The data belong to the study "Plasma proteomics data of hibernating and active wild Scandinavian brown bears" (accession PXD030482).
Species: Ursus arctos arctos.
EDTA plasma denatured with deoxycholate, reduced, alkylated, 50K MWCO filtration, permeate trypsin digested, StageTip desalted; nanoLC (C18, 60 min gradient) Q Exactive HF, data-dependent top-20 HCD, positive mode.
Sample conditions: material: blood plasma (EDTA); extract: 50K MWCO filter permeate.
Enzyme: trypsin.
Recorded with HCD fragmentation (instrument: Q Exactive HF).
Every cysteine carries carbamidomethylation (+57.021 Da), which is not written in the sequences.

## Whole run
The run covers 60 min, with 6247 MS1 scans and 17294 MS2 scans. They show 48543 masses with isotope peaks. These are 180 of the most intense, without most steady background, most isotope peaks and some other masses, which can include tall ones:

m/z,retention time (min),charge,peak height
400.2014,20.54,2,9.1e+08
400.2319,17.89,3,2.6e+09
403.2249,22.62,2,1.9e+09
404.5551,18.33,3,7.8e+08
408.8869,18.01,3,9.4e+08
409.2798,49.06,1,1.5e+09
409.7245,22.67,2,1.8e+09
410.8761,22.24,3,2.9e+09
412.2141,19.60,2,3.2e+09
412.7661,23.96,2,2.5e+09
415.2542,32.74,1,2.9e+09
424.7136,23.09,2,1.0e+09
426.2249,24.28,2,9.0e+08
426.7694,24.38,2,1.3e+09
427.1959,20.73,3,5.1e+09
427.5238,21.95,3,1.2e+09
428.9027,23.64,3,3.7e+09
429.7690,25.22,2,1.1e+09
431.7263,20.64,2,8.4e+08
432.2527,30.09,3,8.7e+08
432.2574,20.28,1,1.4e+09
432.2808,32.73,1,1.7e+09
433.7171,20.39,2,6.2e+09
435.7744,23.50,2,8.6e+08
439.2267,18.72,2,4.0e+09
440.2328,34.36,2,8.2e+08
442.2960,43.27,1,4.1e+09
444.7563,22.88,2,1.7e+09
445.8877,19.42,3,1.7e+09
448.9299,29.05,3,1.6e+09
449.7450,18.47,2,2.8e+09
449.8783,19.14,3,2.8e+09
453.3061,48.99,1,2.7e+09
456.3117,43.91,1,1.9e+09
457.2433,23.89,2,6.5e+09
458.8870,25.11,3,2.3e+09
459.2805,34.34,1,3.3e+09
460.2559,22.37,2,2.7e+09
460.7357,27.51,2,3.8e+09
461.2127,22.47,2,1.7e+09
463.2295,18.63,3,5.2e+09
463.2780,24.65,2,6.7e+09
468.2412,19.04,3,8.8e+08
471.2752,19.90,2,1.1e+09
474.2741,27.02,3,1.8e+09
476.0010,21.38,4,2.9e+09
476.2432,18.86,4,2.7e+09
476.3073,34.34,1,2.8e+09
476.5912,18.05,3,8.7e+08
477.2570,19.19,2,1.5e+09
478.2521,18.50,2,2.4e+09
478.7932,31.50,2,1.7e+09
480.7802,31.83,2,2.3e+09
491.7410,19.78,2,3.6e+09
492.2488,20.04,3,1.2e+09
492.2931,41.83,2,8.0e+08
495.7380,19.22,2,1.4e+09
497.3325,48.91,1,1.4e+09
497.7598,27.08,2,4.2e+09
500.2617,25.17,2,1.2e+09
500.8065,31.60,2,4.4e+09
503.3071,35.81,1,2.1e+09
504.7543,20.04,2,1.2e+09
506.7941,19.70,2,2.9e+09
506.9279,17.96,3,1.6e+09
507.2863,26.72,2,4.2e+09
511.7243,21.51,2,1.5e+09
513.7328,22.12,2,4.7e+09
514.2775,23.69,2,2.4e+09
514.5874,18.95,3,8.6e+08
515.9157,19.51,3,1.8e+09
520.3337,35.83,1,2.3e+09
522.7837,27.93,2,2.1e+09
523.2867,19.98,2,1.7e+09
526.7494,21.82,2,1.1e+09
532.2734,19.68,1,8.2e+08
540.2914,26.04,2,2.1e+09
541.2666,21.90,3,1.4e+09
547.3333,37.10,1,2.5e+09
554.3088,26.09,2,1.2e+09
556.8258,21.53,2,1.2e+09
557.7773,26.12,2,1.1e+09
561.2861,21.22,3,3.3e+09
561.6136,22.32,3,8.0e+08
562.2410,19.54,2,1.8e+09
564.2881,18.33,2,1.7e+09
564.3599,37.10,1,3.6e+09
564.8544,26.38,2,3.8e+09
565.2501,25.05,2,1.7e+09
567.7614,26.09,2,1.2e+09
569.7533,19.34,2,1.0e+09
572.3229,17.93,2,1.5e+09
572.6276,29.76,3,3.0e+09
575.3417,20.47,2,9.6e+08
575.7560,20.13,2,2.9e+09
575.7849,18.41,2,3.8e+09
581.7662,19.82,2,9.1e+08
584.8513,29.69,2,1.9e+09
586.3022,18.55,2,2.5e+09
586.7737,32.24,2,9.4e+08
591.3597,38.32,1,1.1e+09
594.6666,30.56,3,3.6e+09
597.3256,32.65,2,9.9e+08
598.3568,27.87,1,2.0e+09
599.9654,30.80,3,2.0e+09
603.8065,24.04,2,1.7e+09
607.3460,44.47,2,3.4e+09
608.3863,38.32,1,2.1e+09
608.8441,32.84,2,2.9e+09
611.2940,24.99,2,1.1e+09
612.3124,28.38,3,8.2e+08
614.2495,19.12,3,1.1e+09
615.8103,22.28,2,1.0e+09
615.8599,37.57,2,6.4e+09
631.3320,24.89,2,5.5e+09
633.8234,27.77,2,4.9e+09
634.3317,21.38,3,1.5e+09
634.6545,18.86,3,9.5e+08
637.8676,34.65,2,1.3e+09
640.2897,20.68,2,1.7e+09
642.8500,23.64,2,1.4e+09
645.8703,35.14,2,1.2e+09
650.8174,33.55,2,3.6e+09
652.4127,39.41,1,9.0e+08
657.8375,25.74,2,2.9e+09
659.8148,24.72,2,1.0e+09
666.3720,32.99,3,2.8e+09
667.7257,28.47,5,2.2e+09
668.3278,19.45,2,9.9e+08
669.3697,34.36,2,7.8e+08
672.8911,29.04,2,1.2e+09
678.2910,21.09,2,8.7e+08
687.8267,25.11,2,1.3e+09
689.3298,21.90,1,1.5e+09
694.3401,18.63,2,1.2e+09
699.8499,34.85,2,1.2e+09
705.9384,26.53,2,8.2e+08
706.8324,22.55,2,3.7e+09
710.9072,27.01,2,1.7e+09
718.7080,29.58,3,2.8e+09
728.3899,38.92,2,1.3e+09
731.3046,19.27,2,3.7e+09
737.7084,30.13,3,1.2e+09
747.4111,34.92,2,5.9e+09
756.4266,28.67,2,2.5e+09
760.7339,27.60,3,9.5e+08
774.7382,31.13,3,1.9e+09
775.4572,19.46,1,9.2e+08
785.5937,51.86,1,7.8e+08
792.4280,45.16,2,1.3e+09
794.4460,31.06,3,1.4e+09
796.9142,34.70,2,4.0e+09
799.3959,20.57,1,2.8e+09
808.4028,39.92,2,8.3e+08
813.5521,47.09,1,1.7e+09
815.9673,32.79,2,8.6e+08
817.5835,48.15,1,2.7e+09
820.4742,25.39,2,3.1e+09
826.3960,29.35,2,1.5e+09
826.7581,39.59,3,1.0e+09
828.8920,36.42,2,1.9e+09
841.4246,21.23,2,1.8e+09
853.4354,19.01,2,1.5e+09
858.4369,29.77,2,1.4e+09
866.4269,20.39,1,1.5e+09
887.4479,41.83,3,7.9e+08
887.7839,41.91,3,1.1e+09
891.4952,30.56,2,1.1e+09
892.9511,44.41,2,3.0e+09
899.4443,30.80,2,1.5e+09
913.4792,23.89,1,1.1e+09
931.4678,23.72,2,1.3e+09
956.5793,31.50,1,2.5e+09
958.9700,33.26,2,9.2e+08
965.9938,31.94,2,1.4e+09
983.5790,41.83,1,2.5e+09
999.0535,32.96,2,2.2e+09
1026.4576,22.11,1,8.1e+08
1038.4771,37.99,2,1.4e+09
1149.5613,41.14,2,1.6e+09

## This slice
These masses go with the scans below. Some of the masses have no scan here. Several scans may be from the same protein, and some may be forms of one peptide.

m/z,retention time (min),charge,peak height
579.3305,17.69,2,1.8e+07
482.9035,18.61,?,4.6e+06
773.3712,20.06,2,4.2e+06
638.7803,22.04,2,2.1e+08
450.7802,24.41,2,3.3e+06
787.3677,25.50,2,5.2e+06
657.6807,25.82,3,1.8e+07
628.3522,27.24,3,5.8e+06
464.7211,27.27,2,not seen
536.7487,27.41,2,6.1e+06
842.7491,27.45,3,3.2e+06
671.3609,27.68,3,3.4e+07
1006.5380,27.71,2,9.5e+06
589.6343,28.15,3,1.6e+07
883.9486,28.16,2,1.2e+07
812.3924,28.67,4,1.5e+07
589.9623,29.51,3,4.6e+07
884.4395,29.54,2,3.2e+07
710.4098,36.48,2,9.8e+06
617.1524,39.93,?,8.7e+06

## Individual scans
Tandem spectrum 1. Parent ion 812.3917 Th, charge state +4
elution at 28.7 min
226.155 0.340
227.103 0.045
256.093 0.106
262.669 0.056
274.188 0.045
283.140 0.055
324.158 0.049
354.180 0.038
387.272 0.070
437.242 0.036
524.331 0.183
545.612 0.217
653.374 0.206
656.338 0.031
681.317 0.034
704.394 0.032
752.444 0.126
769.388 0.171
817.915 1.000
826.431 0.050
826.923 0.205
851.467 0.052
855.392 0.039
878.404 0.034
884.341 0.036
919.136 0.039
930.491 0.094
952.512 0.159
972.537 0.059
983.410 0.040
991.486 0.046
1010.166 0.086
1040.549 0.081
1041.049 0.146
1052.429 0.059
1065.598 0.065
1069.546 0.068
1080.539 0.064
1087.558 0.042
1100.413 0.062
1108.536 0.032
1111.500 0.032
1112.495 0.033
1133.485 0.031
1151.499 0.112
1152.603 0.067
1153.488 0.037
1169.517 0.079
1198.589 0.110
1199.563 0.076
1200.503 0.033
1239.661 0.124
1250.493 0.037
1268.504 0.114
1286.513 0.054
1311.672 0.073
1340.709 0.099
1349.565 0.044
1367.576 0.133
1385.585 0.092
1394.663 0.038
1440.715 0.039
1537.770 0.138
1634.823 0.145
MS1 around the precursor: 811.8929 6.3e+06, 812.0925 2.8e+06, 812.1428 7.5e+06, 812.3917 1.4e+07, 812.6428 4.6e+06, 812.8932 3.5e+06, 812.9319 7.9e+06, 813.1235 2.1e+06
Assigned peaks: 1198.589 = b10, 1311.672 = b11 +I, 656.338 = b11++, 1440.715 = b12 +E, 1537.770 = b13 +P, 769.388 = b13++, 1634.823 = b14 +P, 817.915 = b14++, 545.612 = b14+++
Assignment: CQTPIKMKPNIEPPENVEWSGAEASMFR
Posterior probability: 50%

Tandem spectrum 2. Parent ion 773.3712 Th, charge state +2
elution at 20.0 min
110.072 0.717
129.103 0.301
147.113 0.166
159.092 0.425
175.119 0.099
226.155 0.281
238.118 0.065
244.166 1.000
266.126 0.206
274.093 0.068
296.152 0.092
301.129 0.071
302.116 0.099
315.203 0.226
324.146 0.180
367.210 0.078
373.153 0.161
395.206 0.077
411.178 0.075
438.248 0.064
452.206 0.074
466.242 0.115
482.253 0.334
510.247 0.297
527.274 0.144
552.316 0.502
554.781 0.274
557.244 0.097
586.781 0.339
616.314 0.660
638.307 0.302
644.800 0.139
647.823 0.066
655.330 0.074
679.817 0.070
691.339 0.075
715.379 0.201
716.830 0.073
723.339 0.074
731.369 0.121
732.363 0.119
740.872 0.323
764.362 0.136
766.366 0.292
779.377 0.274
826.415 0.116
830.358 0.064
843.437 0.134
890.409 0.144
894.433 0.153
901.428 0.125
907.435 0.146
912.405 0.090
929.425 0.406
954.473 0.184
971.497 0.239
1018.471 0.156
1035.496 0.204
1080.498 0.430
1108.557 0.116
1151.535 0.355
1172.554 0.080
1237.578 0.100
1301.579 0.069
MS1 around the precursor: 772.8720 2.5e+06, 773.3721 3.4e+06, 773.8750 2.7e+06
Assigned peaks: 175.119 = y1 +R, 731.369 = y7, 894.433 = y8 +Y, 1080.498 = y10 +GE, 1151.535 = y11 +A, 644.800 = y12++ +H, 716.830 = y14++ +GS, 395.206 = b4, 466.242 = b5 +A, 367.210 = a4, 438.248 = a5, 764.362 = parent-H2O++, 266.126 = HAG internal, 110.072 = immonium H
Assignment: IGSHAGEYGGEALER
Posterior probability: 98%
Probably co-isolated: VSWHQQYPGM[+15.9949]APK/2 at m/z 772.87, with 147.113 = y1, 244.166 = y2, 315.203 = y3, 510.247 = b4, 616.314 = y6, 638.307 = b5, 766.366 = b6, 779.377 = y7, 907.435 = y8, 929.425 = b7, 1035.496 = y9, 1172.554 = y10, 1301.579 = b11

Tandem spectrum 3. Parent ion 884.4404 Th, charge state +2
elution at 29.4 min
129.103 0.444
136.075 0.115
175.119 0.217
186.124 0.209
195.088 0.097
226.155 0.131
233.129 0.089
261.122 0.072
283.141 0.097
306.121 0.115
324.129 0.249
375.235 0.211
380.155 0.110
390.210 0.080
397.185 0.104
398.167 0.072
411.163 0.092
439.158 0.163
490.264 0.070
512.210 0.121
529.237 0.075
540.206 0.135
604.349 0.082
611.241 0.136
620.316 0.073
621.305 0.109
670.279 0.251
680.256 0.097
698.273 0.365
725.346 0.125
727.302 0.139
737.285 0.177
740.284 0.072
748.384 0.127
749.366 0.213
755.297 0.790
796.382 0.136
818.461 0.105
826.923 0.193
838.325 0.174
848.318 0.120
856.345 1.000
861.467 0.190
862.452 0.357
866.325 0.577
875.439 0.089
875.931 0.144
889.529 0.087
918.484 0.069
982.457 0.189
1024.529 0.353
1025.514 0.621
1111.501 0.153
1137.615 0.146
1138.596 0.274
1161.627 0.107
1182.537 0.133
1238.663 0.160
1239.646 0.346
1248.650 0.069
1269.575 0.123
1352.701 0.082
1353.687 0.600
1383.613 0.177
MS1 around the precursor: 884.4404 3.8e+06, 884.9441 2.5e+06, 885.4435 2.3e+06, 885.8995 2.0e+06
Assigned peaks: 175.119 = y1 +R, 375.235 = y3 +SL, 490.264 = y4 +N[+0.9840], 621.305 = y5 +M, 749.366 = y6 +Q, 862.452 = y7 +L, 1025.514 = y8 +Y, 1138.596 = y9 +L, 1239.646 = y10 +T, 620.316 = y10++, 1353.687 = y11 +N, 826.923 = y14++ +NGK, 529.237 = b5, 397.185 = b4-H2O, 398.167 = b4-NH3, 512.210 = b5-NH3, 875.439 = parent-H2O++, 875.931 = parent-NH3++, 136.075 = immonium Y
Assignment: DNGKNTLYLQMN[+0.9840]SLR
Posterior probability: 98%

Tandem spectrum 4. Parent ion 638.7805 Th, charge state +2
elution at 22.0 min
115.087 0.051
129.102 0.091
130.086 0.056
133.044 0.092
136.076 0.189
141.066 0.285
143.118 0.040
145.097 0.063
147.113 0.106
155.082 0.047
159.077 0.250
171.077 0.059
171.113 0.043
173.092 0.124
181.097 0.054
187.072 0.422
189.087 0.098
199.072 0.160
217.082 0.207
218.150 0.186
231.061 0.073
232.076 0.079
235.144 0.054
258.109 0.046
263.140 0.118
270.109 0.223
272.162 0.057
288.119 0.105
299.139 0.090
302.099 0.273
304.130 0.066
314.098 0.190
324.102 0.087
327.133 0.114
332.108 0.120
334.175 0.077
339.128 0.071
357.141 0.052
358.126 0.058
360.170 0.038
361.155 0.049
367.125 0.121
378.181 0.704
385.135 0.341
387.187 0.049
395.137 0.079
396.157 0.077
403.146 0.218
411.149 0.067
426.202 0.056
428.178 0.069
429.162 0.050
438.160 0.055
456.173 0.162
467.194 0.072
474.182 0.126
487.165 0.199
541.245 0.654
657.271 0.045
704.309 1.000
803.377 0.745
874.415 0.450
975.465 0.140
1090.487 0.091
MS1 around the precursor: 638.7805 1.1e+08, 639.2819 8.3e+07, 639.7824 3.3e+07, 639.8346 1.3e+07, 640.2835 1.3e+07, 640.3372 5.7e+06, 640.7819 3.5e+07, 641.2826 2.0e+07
Assigned peaks: 147.113 = y1 +K, 218.150 = y2 +A, 378.181 = y3 +C, 541.245 = y4 +Y, 704.309 = y5 +Y, 803.377 = y6 +V, 874.415 = y7 +A, 975.465 = y8 +T, 1090.487 = y9 +D, 187.072 = b2 +AD, 302.099 = b3 +D, 403.146 = b4 +T, 474.182 = b5 +A, 129.102 = y1-H2O, 130.086 = y1-NH3, 360.170 = y3-H2O, 361.155 = y3-NH3, 385.135 = b4-H2O, 456.173 = b5-H2O, 159.077 = a2, 143.118 = AV-CO internal, 145.097 = TA-CO internal, 155.082 = TA-H2O internal, 171.113 = AV internal, 173.092 = TA internal, 189.087 = DT-CO internal, 199.072 = DT-H2O internal, 217.082 = DT internal, 231.061 = DD internal, 232.076 = CA internal, 235.144 = VY-CO internal, 263.140 = VY internal, 270.109 = DTA-H2O internal, 272.162 = TAV internal, 288.119 = DTA internal, 299.139 = YY-CO internal, 314.098 = DDT-H2O internal, 324.102 = YC internal, 327.133 = YY internal, 332.108 = DDT internal, 334.175 = AVY internal, 387.187 = DTAV internal, 395.137 = YCA internal, 426.202 = VYY internal, 487.165 = YYC internal, 133.044 = immonium C(cam), 136.076 = immonium Y
Assignment: ADDTAVYYCAK
Posterior probability: 99%

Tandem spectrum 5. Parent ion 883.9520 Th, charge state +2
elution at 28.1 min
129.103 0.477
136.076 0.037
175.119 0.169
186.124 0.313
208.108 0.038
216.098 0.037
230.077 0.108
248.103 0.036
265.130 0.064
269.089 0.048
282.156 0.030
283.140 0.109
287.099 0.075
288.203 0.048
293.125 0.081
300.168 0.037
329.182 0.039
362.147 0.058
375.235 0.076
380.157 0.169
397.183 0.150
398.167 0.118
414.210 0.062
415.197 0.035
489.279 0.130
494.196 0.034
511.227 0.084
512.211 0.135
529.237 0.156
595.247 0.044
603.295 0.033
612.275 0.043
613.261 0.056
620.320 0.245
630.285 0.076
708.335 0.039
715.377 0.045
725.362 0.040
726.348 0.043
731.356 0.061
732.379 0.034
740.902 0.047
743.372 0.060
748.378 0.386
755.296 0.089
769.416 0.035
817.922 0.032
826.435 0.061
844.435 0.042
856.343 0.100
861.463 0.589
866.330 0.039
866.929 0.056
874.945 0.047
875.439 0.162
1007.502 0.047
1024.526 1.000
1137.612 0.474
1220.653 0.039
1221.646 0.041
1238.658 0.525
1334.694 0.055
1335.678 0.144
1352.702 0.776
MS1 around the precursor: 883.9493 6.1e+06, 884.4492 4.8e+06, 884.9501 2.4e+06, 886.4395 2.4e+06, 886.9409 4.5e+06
Relative to scan 3, the neutral mass is about 0.98 Da lighter. The peaks in common include scan 3's b5, y1 and y3. Moved by the same mass: that scan's y4 to 489.279, y5 to 620.320, y6 to 748.378, y7 to 861.463, y8 to 1024.526.
Assigned peaks: 175.119 = y1 +R, 288.203 = y2 +L, 375.235 = y3 +S, 489.279 = y4 +N, 620.320 = y5 +M, 748.378 = y6 +Q, 861.463 = y7 +L, 1024.526 = y8 +Y, 1137.612 = y9 +L, 1238.658 = y10 +T, 1352.702 = y11 +N, 740.902 = y12++ +K, 769.416 = y13++ +G, 826.435 = y14++ +N, 230.077 = b2 +DN, 287.099 = b3 +G, 415.197 = b4 +K, 529.237 = b5 +N, 630.285 = b6 +T, 743.372 = b7 +L, 603.295 = y5-NH3, 731.356 = y6-NH3, 844.435 = y7-NH3, 1007.502 = y8-NH3, 1220.653 = y10-H2O, 1334.694 = y11-H2O, 1335.678 = y11-NH3, 817.922 = y14-NH3++, 269.089 = b3-H2O, 397.183 = b4-H2O, 398.167 = b4-NH3, 511.227 = b5-H2O, 512.211 = b5-NH3, 612.275 = b6-H2O, 613.261 = b6-NH3, 725.362 = b7-H2O, 726.348 = b7-NH3, 715.377 = a7, 874.945 = parent-H2O++, 875.439 = parent-NH3++, 186.124 = GK internal, 216.098 = NT internal, 300.168 = NGK internal, 329.182 = NTL internal, 414.210 = NGKN internal, 136.076 = immonium Y
Assignment: DNGKNTLYLQMNSLR
Posterior probability: 99%

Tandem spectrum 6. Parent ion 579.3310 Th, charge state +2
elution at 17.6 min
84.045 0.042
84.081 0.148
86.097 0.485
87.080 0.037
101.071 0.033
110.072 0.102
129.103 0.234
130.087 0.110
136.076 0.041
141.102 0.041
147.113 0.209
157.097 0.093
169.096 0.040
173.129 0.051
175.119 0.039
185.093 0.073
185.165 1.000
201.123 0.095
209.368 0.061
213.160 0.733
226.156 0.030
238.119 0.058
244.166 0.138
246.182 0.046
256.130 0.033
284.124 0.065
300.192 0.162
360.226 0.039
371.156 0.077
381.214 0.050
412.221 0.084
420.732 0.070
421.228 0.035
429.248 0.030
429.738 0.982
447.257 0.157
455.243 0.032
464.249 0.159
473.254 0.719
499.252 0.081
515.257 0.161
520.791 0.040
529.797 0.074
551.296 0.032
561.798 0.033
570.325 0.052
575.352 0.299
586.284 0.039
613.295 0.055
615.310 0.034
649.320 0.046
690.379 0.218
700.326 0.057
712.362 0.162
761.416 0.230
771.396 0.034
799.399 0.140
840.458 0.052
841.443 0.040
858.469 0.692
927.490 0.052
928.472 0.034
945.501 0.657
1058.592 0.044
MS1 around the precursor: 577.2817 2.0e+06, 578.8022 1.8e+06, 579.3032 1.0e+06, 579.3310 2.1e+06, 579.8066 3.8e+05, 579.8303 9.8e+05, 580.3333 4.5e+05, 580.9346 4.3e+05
Assigned peaks: 147.113 = y1 +K, 246.182 = y2 +V, 360.226 = y3 +N, 447.257 = y4 +S, 575.352 = y5 +K, 690.379 = y6 +D, 761.416 = y7 +A, 381.214 = y7++, 858.469 = y8 +P, 429.738 = y8++, 945.501 = y9 +S, 473.254 = y9++, 1058.592 = y10 +L, 529.797 = y10++, 213.160 = b2 +VL, 300.192 = b3 +S, 129.103 = y1-H2O, 130.087 = y1-NH3, 429.248 = y4-H2O, 840.458 = y8-H2O, 841.443 = y8-NH3, 420.732 = y8-H2O++, 421.228 = y8-NH3++, 927.490 = y9-H2O, 928.472 = y9-NH3, 464.249 = y9-H2O++, 520.791 = y10-H2O++, 185.165 = a2, 570.325 = parent-H2O++, 141.102 = PA-CO internal, 157.097 = SP-CO internal, 169.096 = PA internal, 173.129 = LS-CO internal, 185.093 = SP internal, 201.123 = LS internal, 238.119 = SPA-H2O internal, 256.130 = SPA internal, 284.124 = PAD internal, 371.156 = SPAD internal, 412.221 = PADK internal, 499.252 = PADKS internal, 613.295 = PADKSN internal, 84.081 = immonium K-NH3, 86.097 = immonium L/I
Assignment: VLSPADKSNVK
Posterior probability: 99%

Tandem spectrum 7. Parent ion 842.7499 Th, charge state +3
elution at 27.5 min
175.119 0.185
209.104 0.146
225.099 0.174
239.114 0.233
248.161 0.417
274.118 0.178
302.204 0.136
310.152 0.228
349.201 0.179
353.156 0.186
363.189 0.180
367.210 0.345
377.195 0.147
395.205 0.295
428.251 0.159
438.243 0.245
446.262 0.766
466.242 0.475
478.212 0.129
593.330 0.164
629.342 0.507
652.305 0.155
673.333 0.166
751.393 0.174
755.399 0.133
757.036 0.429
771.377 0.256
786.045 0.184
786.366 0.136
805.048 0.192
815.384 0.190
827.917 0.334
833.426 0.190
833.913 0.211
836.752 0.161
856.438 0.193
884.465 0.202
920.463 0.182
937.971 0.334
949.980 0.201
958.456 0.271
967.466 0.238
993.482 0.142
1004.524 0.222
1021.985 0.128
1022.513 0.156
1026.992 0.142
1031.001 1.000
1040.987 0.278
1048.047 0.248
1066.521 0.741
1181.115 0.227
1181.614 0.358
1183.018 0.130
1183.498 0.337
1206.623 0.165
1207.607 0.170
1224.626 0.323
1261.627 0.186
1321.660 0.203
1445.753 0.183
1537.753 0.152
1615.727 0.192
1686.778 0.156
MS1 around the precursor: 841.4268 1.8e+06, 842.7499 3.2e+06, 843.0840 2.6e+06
Assigned peaks: 248.161 = y2 +TK, 446.262 = y4 +PT, 593.330 = y5 +F, 751.393 = y7 +AS, 827.917 = y15++, 856.438 = y16++ +G, 937.971 = y17++ +Y, 1031.001 = y19++ +GE, 1066.521 = y20++ +A, 757.036 = y21+++ +H, 786.045 = y22+++ +S, 805.048 = y23+++ +G, 395.205 = b4, 466.242 = b5 +A, 652.305 = b7 +GE, 967.466 = b19++, 1040.987 = b20++ +F, 428.251 = y4-H2O, 993.482 = y18-H2O++, 1021.985 = y19-H2O++, 377.195 = b4-H2O, 958.456 = b19-H2O++, 367.210 = a4, 438.243 = a5, 836.752 = parent-H2O+++, 209.104 = HA internal, 225.099 = SH internal, 353.156 = GSHA internal
Assignment: IGSHAGEYGGEALERTFASFPTTK
Posterior probability: 90%

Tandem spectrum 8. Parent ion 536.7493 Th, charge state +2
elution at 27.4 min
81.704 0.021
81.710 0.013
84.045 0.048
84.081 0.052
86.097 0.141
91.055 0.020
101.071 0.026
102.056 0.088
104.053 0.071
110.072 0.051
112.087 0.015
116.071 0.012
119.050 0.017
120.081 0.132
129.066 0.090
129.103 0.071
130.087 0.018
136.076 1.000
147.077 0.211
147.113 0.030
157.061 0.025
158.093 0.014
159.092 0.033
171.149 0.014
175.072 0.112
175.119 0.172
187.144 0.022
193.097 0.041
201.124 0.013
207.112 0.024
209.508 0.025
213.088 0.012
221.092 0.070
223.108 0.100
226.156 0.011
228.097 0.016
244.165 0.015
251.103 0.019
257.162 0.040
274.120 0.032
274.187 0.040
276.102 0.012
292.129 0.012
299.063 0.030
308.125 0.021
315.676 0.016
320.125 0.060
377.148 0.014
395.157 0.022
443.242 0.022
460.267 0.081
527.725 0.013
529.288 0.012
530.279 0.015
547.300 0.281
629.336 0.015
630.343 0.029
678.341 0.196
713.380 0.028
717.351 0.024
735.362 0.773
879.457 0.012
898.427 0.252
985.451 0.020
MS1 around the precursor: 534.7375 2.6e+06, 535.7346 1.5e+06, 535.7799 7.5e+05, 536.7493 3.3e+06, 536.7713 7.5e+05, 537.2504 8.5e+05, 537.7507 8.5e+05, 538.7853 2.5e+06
Assigned peaks: 175.119 = y1 +R, 274.187 = y2 +V, 460.267 = y3 +W, 547.300 = y4 +S, 678.341 = y5 +M, 735.362 = y6 +G, 898.427 = y7 +Y, 985.451 = y8 +S, 175.072 = b2 +SS, 395.157 = b4 +YG, 158.093 = y1-NH3, 257.162 = y2-NH3, 443.242 = y3-NH3, 529.288 = y4-H2O, 530.279 = y4-NH3, 717.351 = y6-H2O, 157.061 = b2-H2O, 320.125 = b3-H2O, 377.148 = b4-H2O, 147.077 = a2, 193.097 = YG-CO internal, 221.092 = YG internal, 223.108 = SY-CO internal, 251.103 = SY internal, 274.120 = SW internal, 276.102 = GMS internal, 308.125 = SYG internal, 104.053 = immonium M, 112.087 = immonium R-NH3, 136.076 = immonium Y, 159.092 = immonium W
Assignment: SSYGMSWVR
Posterior probability: 99%

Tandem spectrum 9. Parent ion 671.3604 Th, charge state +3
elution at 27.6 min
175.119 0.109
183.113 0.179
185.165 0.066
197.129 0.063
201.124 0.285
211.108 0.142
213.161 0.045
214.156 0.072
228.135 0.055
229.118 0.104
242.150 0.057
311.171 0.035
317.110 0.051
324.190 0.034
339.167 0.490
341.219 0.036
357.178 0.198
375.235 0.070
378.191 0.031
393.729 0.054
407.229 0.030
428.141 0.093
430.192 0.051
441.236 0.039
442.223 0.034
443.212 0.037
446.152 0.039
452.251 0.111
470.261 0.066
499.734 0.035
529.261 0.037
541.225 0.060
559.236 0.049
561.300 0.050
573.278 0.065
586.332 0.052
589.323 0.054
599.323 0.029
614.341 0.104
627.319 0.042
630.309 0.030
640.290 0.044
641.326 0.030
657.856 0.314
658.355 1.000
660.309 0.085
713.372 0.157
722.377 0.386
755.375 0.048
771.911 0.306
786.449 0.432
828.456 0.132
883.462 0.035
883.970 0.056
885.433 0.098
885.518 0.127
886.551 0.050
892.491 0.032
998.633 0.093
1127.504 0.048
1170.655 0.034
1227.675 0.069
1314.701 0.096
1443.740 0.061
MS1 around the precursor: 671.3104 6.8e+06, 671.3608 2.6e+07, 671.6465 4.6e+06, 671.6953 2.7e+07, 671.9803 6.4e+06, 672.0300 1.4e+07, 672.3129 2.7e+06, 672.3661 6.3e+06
Assigned peaks: 175.119 = y1 +R, 375.235 = y3 +SL, 586.332 = y6 +PGG, 1227.675 = y12, 614.341 = y12++, 1314.701 = y13 +S, 657.856 = y13++, 1443.740 = y14 +E, 722.377 = y14++, 771.911 = y15++ +V, 828.456 = y16++ +L, 892.491 = y17++ +Q, 229.118 = b2 +EV, 357.178 = b3 +Q, 470.261 = b4 +L, 713.372 = y14-H2O++, 883.970 = y17-NH3++, 211.108 = b2-H2O, 339.167 = b3-H2O, 452.251 = b4-H2O, 201.124 = a2, 185.165 = LV-CO internal, 213.161 = LV internal, 214.156 = QL-CO internal, 228.135 = VQ internal, 242.150 = QL internal, 341.219 = VQL internal
Assignment: EVQLVESEGDLVKPGGSLR
Posterior probability: 99%

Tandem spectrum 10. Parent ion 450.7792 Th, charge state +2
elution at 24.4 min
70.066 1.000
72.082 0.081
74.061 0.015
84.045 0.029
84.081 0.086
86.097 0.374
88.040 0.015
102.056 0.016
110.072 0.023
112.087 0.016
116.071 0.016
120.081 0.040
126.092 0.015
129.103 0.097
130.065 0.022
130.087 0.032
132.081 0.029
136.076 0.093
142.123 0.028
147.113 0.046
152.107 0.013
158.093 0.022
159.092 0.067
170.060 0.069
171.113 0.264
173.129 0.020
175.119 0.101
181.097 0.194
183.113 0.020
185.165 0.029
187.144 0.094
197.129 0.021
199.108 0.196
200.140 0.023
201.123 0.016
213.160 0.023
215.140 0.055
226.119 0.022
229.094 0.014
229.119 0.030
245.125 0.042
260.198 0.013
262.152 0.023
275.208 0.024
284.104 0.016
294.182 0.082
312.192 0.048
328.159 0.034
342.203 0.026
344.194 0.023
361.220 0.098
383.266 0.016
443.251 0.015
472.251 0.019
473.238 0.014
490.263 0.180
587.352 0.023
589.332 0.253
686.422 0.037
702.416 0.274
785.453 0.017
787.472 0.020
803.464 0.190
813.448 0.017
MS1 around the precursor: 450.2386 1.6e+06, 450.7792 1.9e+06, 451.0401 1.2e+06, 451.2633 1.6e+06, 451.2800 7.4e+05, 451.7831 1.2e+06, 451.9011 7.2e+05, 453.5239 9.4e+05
Assigned peaks: 147.113 = y1 +K, 260.198 = y2 +L, 587.352 = y5 +NNV, 294.182 = y5++, 686.422 = y6 +V, 787.472 = y7 +T, 215.140 = b2 +LT, 129.103 = y1-H2O, 130.087 = y1-NH3, 197.129 = b2-H2O, 187.144 = a2, 72.082 = immonium V, 74.061 = immonium T, 84.081 = immonium K-NH3, 86.097 = immonium L/I
Assignment: LTVNNVLK
Posterior probability: 98%

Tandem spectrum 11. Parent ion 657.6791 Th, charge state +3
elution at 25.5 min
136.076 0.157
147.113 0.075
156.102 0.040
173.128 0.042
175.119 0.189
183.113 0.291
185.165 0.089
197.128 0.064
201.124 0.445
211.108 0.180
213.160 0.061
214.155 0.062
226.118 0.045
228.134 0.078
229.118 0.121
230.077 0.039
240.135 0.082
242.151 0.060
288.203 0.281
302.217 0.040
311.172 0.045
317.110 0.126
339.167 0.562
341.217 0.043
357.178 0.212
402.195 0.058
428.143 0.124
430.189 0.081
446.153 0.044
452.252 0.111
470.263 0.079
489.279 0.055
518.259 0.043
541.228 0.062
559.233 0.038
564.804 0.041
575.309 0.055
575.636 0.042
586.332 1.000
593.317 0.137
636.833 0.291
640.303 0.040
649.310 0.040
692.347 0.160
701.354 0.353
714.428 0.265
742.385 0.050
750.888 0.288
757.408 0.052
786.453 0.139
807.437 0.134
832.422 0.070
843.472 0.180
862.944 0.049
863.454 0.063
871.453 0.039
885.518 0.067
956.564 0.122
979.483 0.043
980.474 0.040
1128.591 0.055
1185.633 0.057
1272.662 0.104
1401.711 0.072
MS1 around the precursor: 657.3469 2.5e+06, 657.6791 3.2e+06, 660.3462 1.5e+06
Assigned peaks: no ion series assigned
Assignment: no peptide assigned

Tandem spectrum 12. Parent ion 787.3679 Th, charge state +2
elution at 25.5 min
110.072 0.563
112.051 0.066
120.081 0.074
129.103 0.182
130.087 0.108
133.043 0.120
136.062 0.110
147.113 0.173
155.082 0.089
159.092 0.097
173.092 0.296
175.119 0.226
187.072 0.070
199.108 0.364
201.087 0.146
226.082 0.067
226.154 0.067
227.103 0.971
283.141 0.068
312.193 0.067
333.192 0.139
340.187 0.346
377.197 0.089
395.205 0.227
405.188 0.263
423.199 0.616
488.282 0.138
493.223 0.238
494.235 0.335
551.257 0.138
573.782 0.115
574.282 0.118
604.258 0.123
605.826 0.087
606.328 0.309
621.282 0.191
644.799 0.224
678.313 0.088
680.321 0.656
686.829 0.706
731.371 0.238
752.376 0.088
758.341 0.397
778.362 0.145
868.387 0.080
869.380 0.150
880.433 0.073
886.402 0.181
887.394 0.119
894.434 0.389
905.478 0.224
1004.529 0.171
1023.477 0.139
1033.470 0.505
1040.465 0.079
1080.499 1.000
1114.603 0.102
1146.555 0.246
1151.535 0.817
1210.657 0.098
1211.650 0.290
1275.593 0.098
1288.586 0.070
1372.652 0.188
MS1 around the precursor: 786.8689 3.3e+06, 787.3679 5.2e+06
Compared with scan 2, the neutral mass is about 27.99 Da heavier. Recurring here: that scan's y1, y7, y8, y10, y11 and y12++. Shifted by that mass: scan 2's b4 to 423.199, b5 to 494.235.
Assigned peaks: 175.119 = y1 +R, 488.282 = y4 +ALE, 731.371 = y7 +GGE, 894.434 = y8 +Y, 1023.477 = y9 +E, 1080.499 = y10 +G, 1151.535 = y11 +A, 1288.586 = y12 +H, 644.799 = y12++, 199.108 = b2 +[+27.9949]-IG, 423.199 = b4 +SH, 494.235 = b5 +A, 551.257 = b6 +G, 405.188 = b4-H2O, 395.205 = a4, 778.362 = parent-H2O++, 110.072 = immonium H
Assignment: [+27.9949]-IGSHAGEYGGEALER
Posterior probability: 75%
Other possibilities: IGS[+27.9949]HAGEYGGEALER, probability 10%
These differ only in where the modification sits.
Probably co-isolated: AEPEIFQHQCWK/2 at m/z 786.87, with 147.113 = y1, 201.087 = b2, 333.192 = y2, 493.223 = y3, 621.282 = y4, 758.341 = y5, 886.402 = y6, 1033.470 = y7, 1146.555 = y8, 1275.593 = y9, 1372.652 = y10

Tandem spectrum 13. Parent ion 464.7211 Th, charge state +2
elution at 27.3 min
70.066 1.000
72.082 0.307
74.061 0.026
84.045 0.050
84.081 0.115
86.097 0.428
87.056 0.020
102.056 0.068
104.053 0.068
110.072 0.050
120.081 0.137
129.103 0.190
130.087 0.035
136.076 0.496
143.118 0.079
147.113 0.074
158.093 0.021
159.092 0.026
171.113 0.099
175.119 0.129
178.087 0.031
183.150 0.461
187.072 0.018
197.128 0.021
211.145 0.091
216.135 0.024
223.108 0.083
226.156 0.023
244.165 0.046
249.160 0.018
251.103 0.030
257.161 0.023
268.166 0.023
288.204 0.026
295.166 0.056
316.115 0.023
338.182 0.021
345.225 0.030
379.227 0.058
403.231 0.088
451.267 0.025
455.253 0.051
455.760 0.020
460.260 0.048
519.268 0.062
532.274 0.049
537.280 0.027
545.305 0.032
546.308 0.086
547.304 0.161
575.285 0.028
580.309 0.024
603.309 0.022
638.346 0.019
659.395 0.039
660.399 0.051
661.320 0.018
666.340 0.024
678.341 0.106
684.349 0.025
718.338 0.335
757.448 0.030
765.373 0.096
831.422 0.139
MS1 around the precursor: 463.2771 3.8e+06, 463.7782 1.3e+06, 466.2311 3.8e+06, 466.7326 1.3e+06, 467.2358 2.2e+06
Assigned peaks: 175.119 = y1 +R, 547.304 = y4 +SWV, 678.341 = y5 +M, 765.373 = y6 +S, 251.103 = b2 +YS, 158.093 = y1-NH3, 257.161 = y2-NH3, 661.320 = y5-NH3, 223.108 = a2, 72.082 = immonium V, 104.053 = immonium M, 136.076 = immonium Y, 159.092 = immonium W
Assignment: YSMSWVR
Posterior probability: 90%

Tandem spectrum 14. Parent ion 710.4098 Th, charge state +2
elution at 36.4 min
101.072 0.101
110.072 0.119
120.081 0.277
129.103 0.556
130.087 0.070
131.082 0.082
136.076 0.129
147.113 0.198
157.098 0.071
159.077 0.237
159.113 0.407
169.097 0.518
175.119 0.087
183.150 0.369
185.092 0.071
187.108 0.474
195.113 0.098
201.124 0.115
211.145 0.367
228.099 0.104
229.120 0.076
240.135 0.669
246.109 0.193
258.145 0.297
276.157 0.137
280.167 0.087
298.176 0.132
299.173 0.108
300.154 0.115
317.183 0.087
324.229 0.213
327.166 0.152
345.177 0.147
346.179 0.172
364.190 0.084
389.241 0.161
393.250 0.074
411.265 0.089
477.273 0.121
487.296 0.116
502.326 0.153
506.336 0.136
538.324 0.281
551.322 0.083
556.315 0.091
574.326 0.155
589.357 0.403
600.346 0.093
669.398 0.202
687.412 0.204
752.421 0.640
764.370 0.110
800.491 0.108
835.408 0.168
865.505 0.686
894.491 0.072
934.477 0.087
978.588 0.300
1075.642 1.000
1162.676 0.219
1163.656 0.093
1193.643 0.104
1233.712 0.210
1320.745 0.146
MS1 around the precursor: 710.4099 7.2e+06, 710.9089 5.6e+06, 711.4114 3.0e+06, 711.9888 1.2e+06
Assigned peaks: 147.113 = y1 +K, 276.157 = y2 +E, 389.241 = y3 +I, 502.326 = y4 +L, 589.357 = y5 +S, 752.421 = y6 +Y, 865.505 = y7 +L, 978.588 = y8 +L, 1075.642 = y9 +P, 538.324 = y9++, 1162.676 = y10 +S, 1233.712 = y11 +A, 1320.745 = y12 +S, 187.108 = b2 +VS, 258.145 = b3 +A, 345.177 = b4 +S, 129.103 = y1-H2O, 130.087 = y1-NH3, 169.097 = b2-H2O, 240.135 = b3-H2O, 327.166 = b4-H2O, 159.113 = a2, 317.183 = a4, 131.082 = SA-CO internal, 157.098 = SP-CO internal, 159.077 = SA internal, 183.150 = PL-CO internal, 185.092 = SP internal, 201.124 = SL internal, 211.145 = PL internal, 228.099 = SAS-H2O internal, 246.109 = SAS internal, 280.167 = SPL-H2O internal, 298.176 = SPL internal, 324.229 = PLL internal, 346.179 = LYS-H2O internal, 364.190 = LYS internal, 477.273 = LLYS internal, 487.296 = PLLY internal, 574.326 = PLLYS internal, 687.412 = PLLYSL internal, 136.076 = immonium Y
Assignment: VSASPLLYSLIEK
Posterior probability: 99%

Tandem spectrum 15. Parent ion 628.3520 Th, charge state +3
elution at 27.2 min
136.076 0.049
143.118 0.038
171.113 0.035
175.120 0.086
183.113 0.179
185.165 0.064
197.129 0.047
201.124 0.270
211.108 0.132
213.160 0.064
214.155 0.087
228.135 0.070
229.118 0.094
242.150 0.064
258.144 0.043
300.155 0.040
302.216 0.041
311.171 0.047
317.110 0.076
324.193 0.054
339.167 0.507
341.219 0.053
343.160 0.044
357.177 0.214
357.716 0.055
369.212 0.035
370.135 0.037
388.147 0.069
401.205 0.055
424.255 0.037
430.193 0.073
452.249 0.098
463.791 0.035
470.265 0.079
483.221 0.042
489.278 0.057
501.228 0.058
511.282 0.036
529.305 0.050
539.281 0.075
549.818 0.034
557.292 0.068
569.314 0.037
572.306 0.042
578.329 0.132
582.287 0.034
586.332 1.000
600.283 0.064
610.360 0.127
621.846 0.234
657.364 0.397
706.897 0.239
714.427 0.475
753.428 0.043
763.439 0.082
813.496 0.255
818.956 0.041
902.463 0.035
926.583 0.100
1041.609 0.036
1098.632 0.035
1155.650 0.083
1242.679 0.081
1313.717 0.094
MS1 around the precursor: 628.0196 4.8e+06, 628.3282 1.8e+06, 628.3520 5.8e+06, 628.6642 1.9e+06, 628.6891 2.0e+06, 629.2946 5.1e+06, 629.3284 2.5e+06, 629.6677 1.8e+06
Against scan 9, the neutral mass is about 129.03 Da lighter. The peaks in common include scan 9's y1 and y6. Moved by the same mass, divided by the ion's charge: that scan's y12 to 1098.632 (y11 here), y12++ to 549.818 (y11++ here).
Assigned peaks: 175.120 = y1 +R, 489.278 = y5, 586.332 = y6 +P, 714.427 = y7 +K, 357.716 = y7++, 813.496 = y8 +V, 926.583 = y9 +L, 463.791 = y9++, 1041.609 = y10 +D, 1098.632 = y11 +G, 549.818 = y11++, 228.135 = b2 +VQ, 341.219 = b3 +L, 211.108 = b2-NH3, 324.193 = b3-NH3, 258.144 = GSL internal, 470.265 = QLVE internal
Assignment: VQLVESEGDLVKPGGSLR
Posterior probability: 90%

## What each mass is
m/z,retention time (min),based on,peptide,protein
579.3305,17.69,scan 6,VLSPADKSNVK,HBA (or a close relative)
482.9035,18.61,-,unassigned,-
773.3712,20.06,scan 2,IGSHAGEYGGEALER,HBA (or a close relative)
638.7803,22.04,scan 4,ADDTAVYYCAK,a variant or close relative of Ig-like domain-containing protein (A0A452Q8Q7)
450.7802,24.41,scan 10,LTVNNVLK,TFRC
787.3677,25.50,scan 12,[+27.9949]-IGSHAGEYGGEALER (site uncertain),HBA (or a close relative)
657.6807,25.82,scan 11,unassigned,-
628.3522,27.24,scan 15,VQLVESEGDLVKPGGSLR,a variant or close relative of Ig-like domain-containing protein (A0A452Q8Q7)
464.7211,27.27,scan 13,YSMSWVR,a variant or close relative of Ig-like domain-containing protein (A0A452Q8Q7)
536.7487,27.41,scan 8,SSYGMSWVR,Ig-like domain-containing protein (A0A452Q8Q7)
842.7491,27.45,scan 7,IGSHAGEYGGEALERTFASFPTTK,HBA (or a close relative)
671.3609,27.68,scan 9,EVQLVESEGDLVKPGGSLR,a variant or close relative of Ig-like domain-containing protein (A0A452Q8Q7)
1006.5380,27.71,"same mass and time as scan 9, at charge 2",EVQLVESEGDLVKPGGSLR,a variant or close relative of Ig-like domain-containing protein (A0A452Q8Q7)
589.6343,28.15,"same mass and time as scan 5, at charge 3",DNGKNTLYLQMNSLR,Ig-like domain-containing protein (A0A452Q8Q7)
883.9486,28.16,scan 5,DNGKNTLYLQMNSLR,Ig-like domain-containing protein (A0A452Q8Q7)
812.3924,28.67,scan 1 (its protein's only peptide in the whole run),CQTPIKMKPNIEPPENVEWSGAEASMFR (only a guess),"EZH2, if the peptide is right (rests on one peptide)"
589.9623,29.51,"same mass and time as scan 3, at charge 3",DNGKNTLYLQMN[+0.9840]SLR,Ig-like domain-containing protein (A0A452Q8Q7)
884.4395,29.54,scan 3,DNGKNTLYLQMN[+0.9840]SLR,Ig-like domain-containing protein (A0A452Q8Q7)
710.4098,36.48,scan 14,VSASPLLYSLIEK,TFRC
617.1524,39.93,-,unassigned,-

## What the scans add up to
- Scans 2, 6, 7 and 12: 3 peptides of Hemoglobin subunit alpha (HBA, P68235, Ursus maritimus). These scans cover residues 2-12 and 18-41 of its 142 residues.
- Scans 3, 4, 5, 8, 9, 13 and 15: 6 peptides of Ig-like domain-containing protein (A0A452Q8Q7, Ursus americanus) or of its close relatives.
- Scans 10 and 14: 2 peptides of Transferrin receptor protein 1 (TFRC, A0A452SWY6, Ursus americanus). These scans cover residues 394-401 and 515-527 of its 779 residues.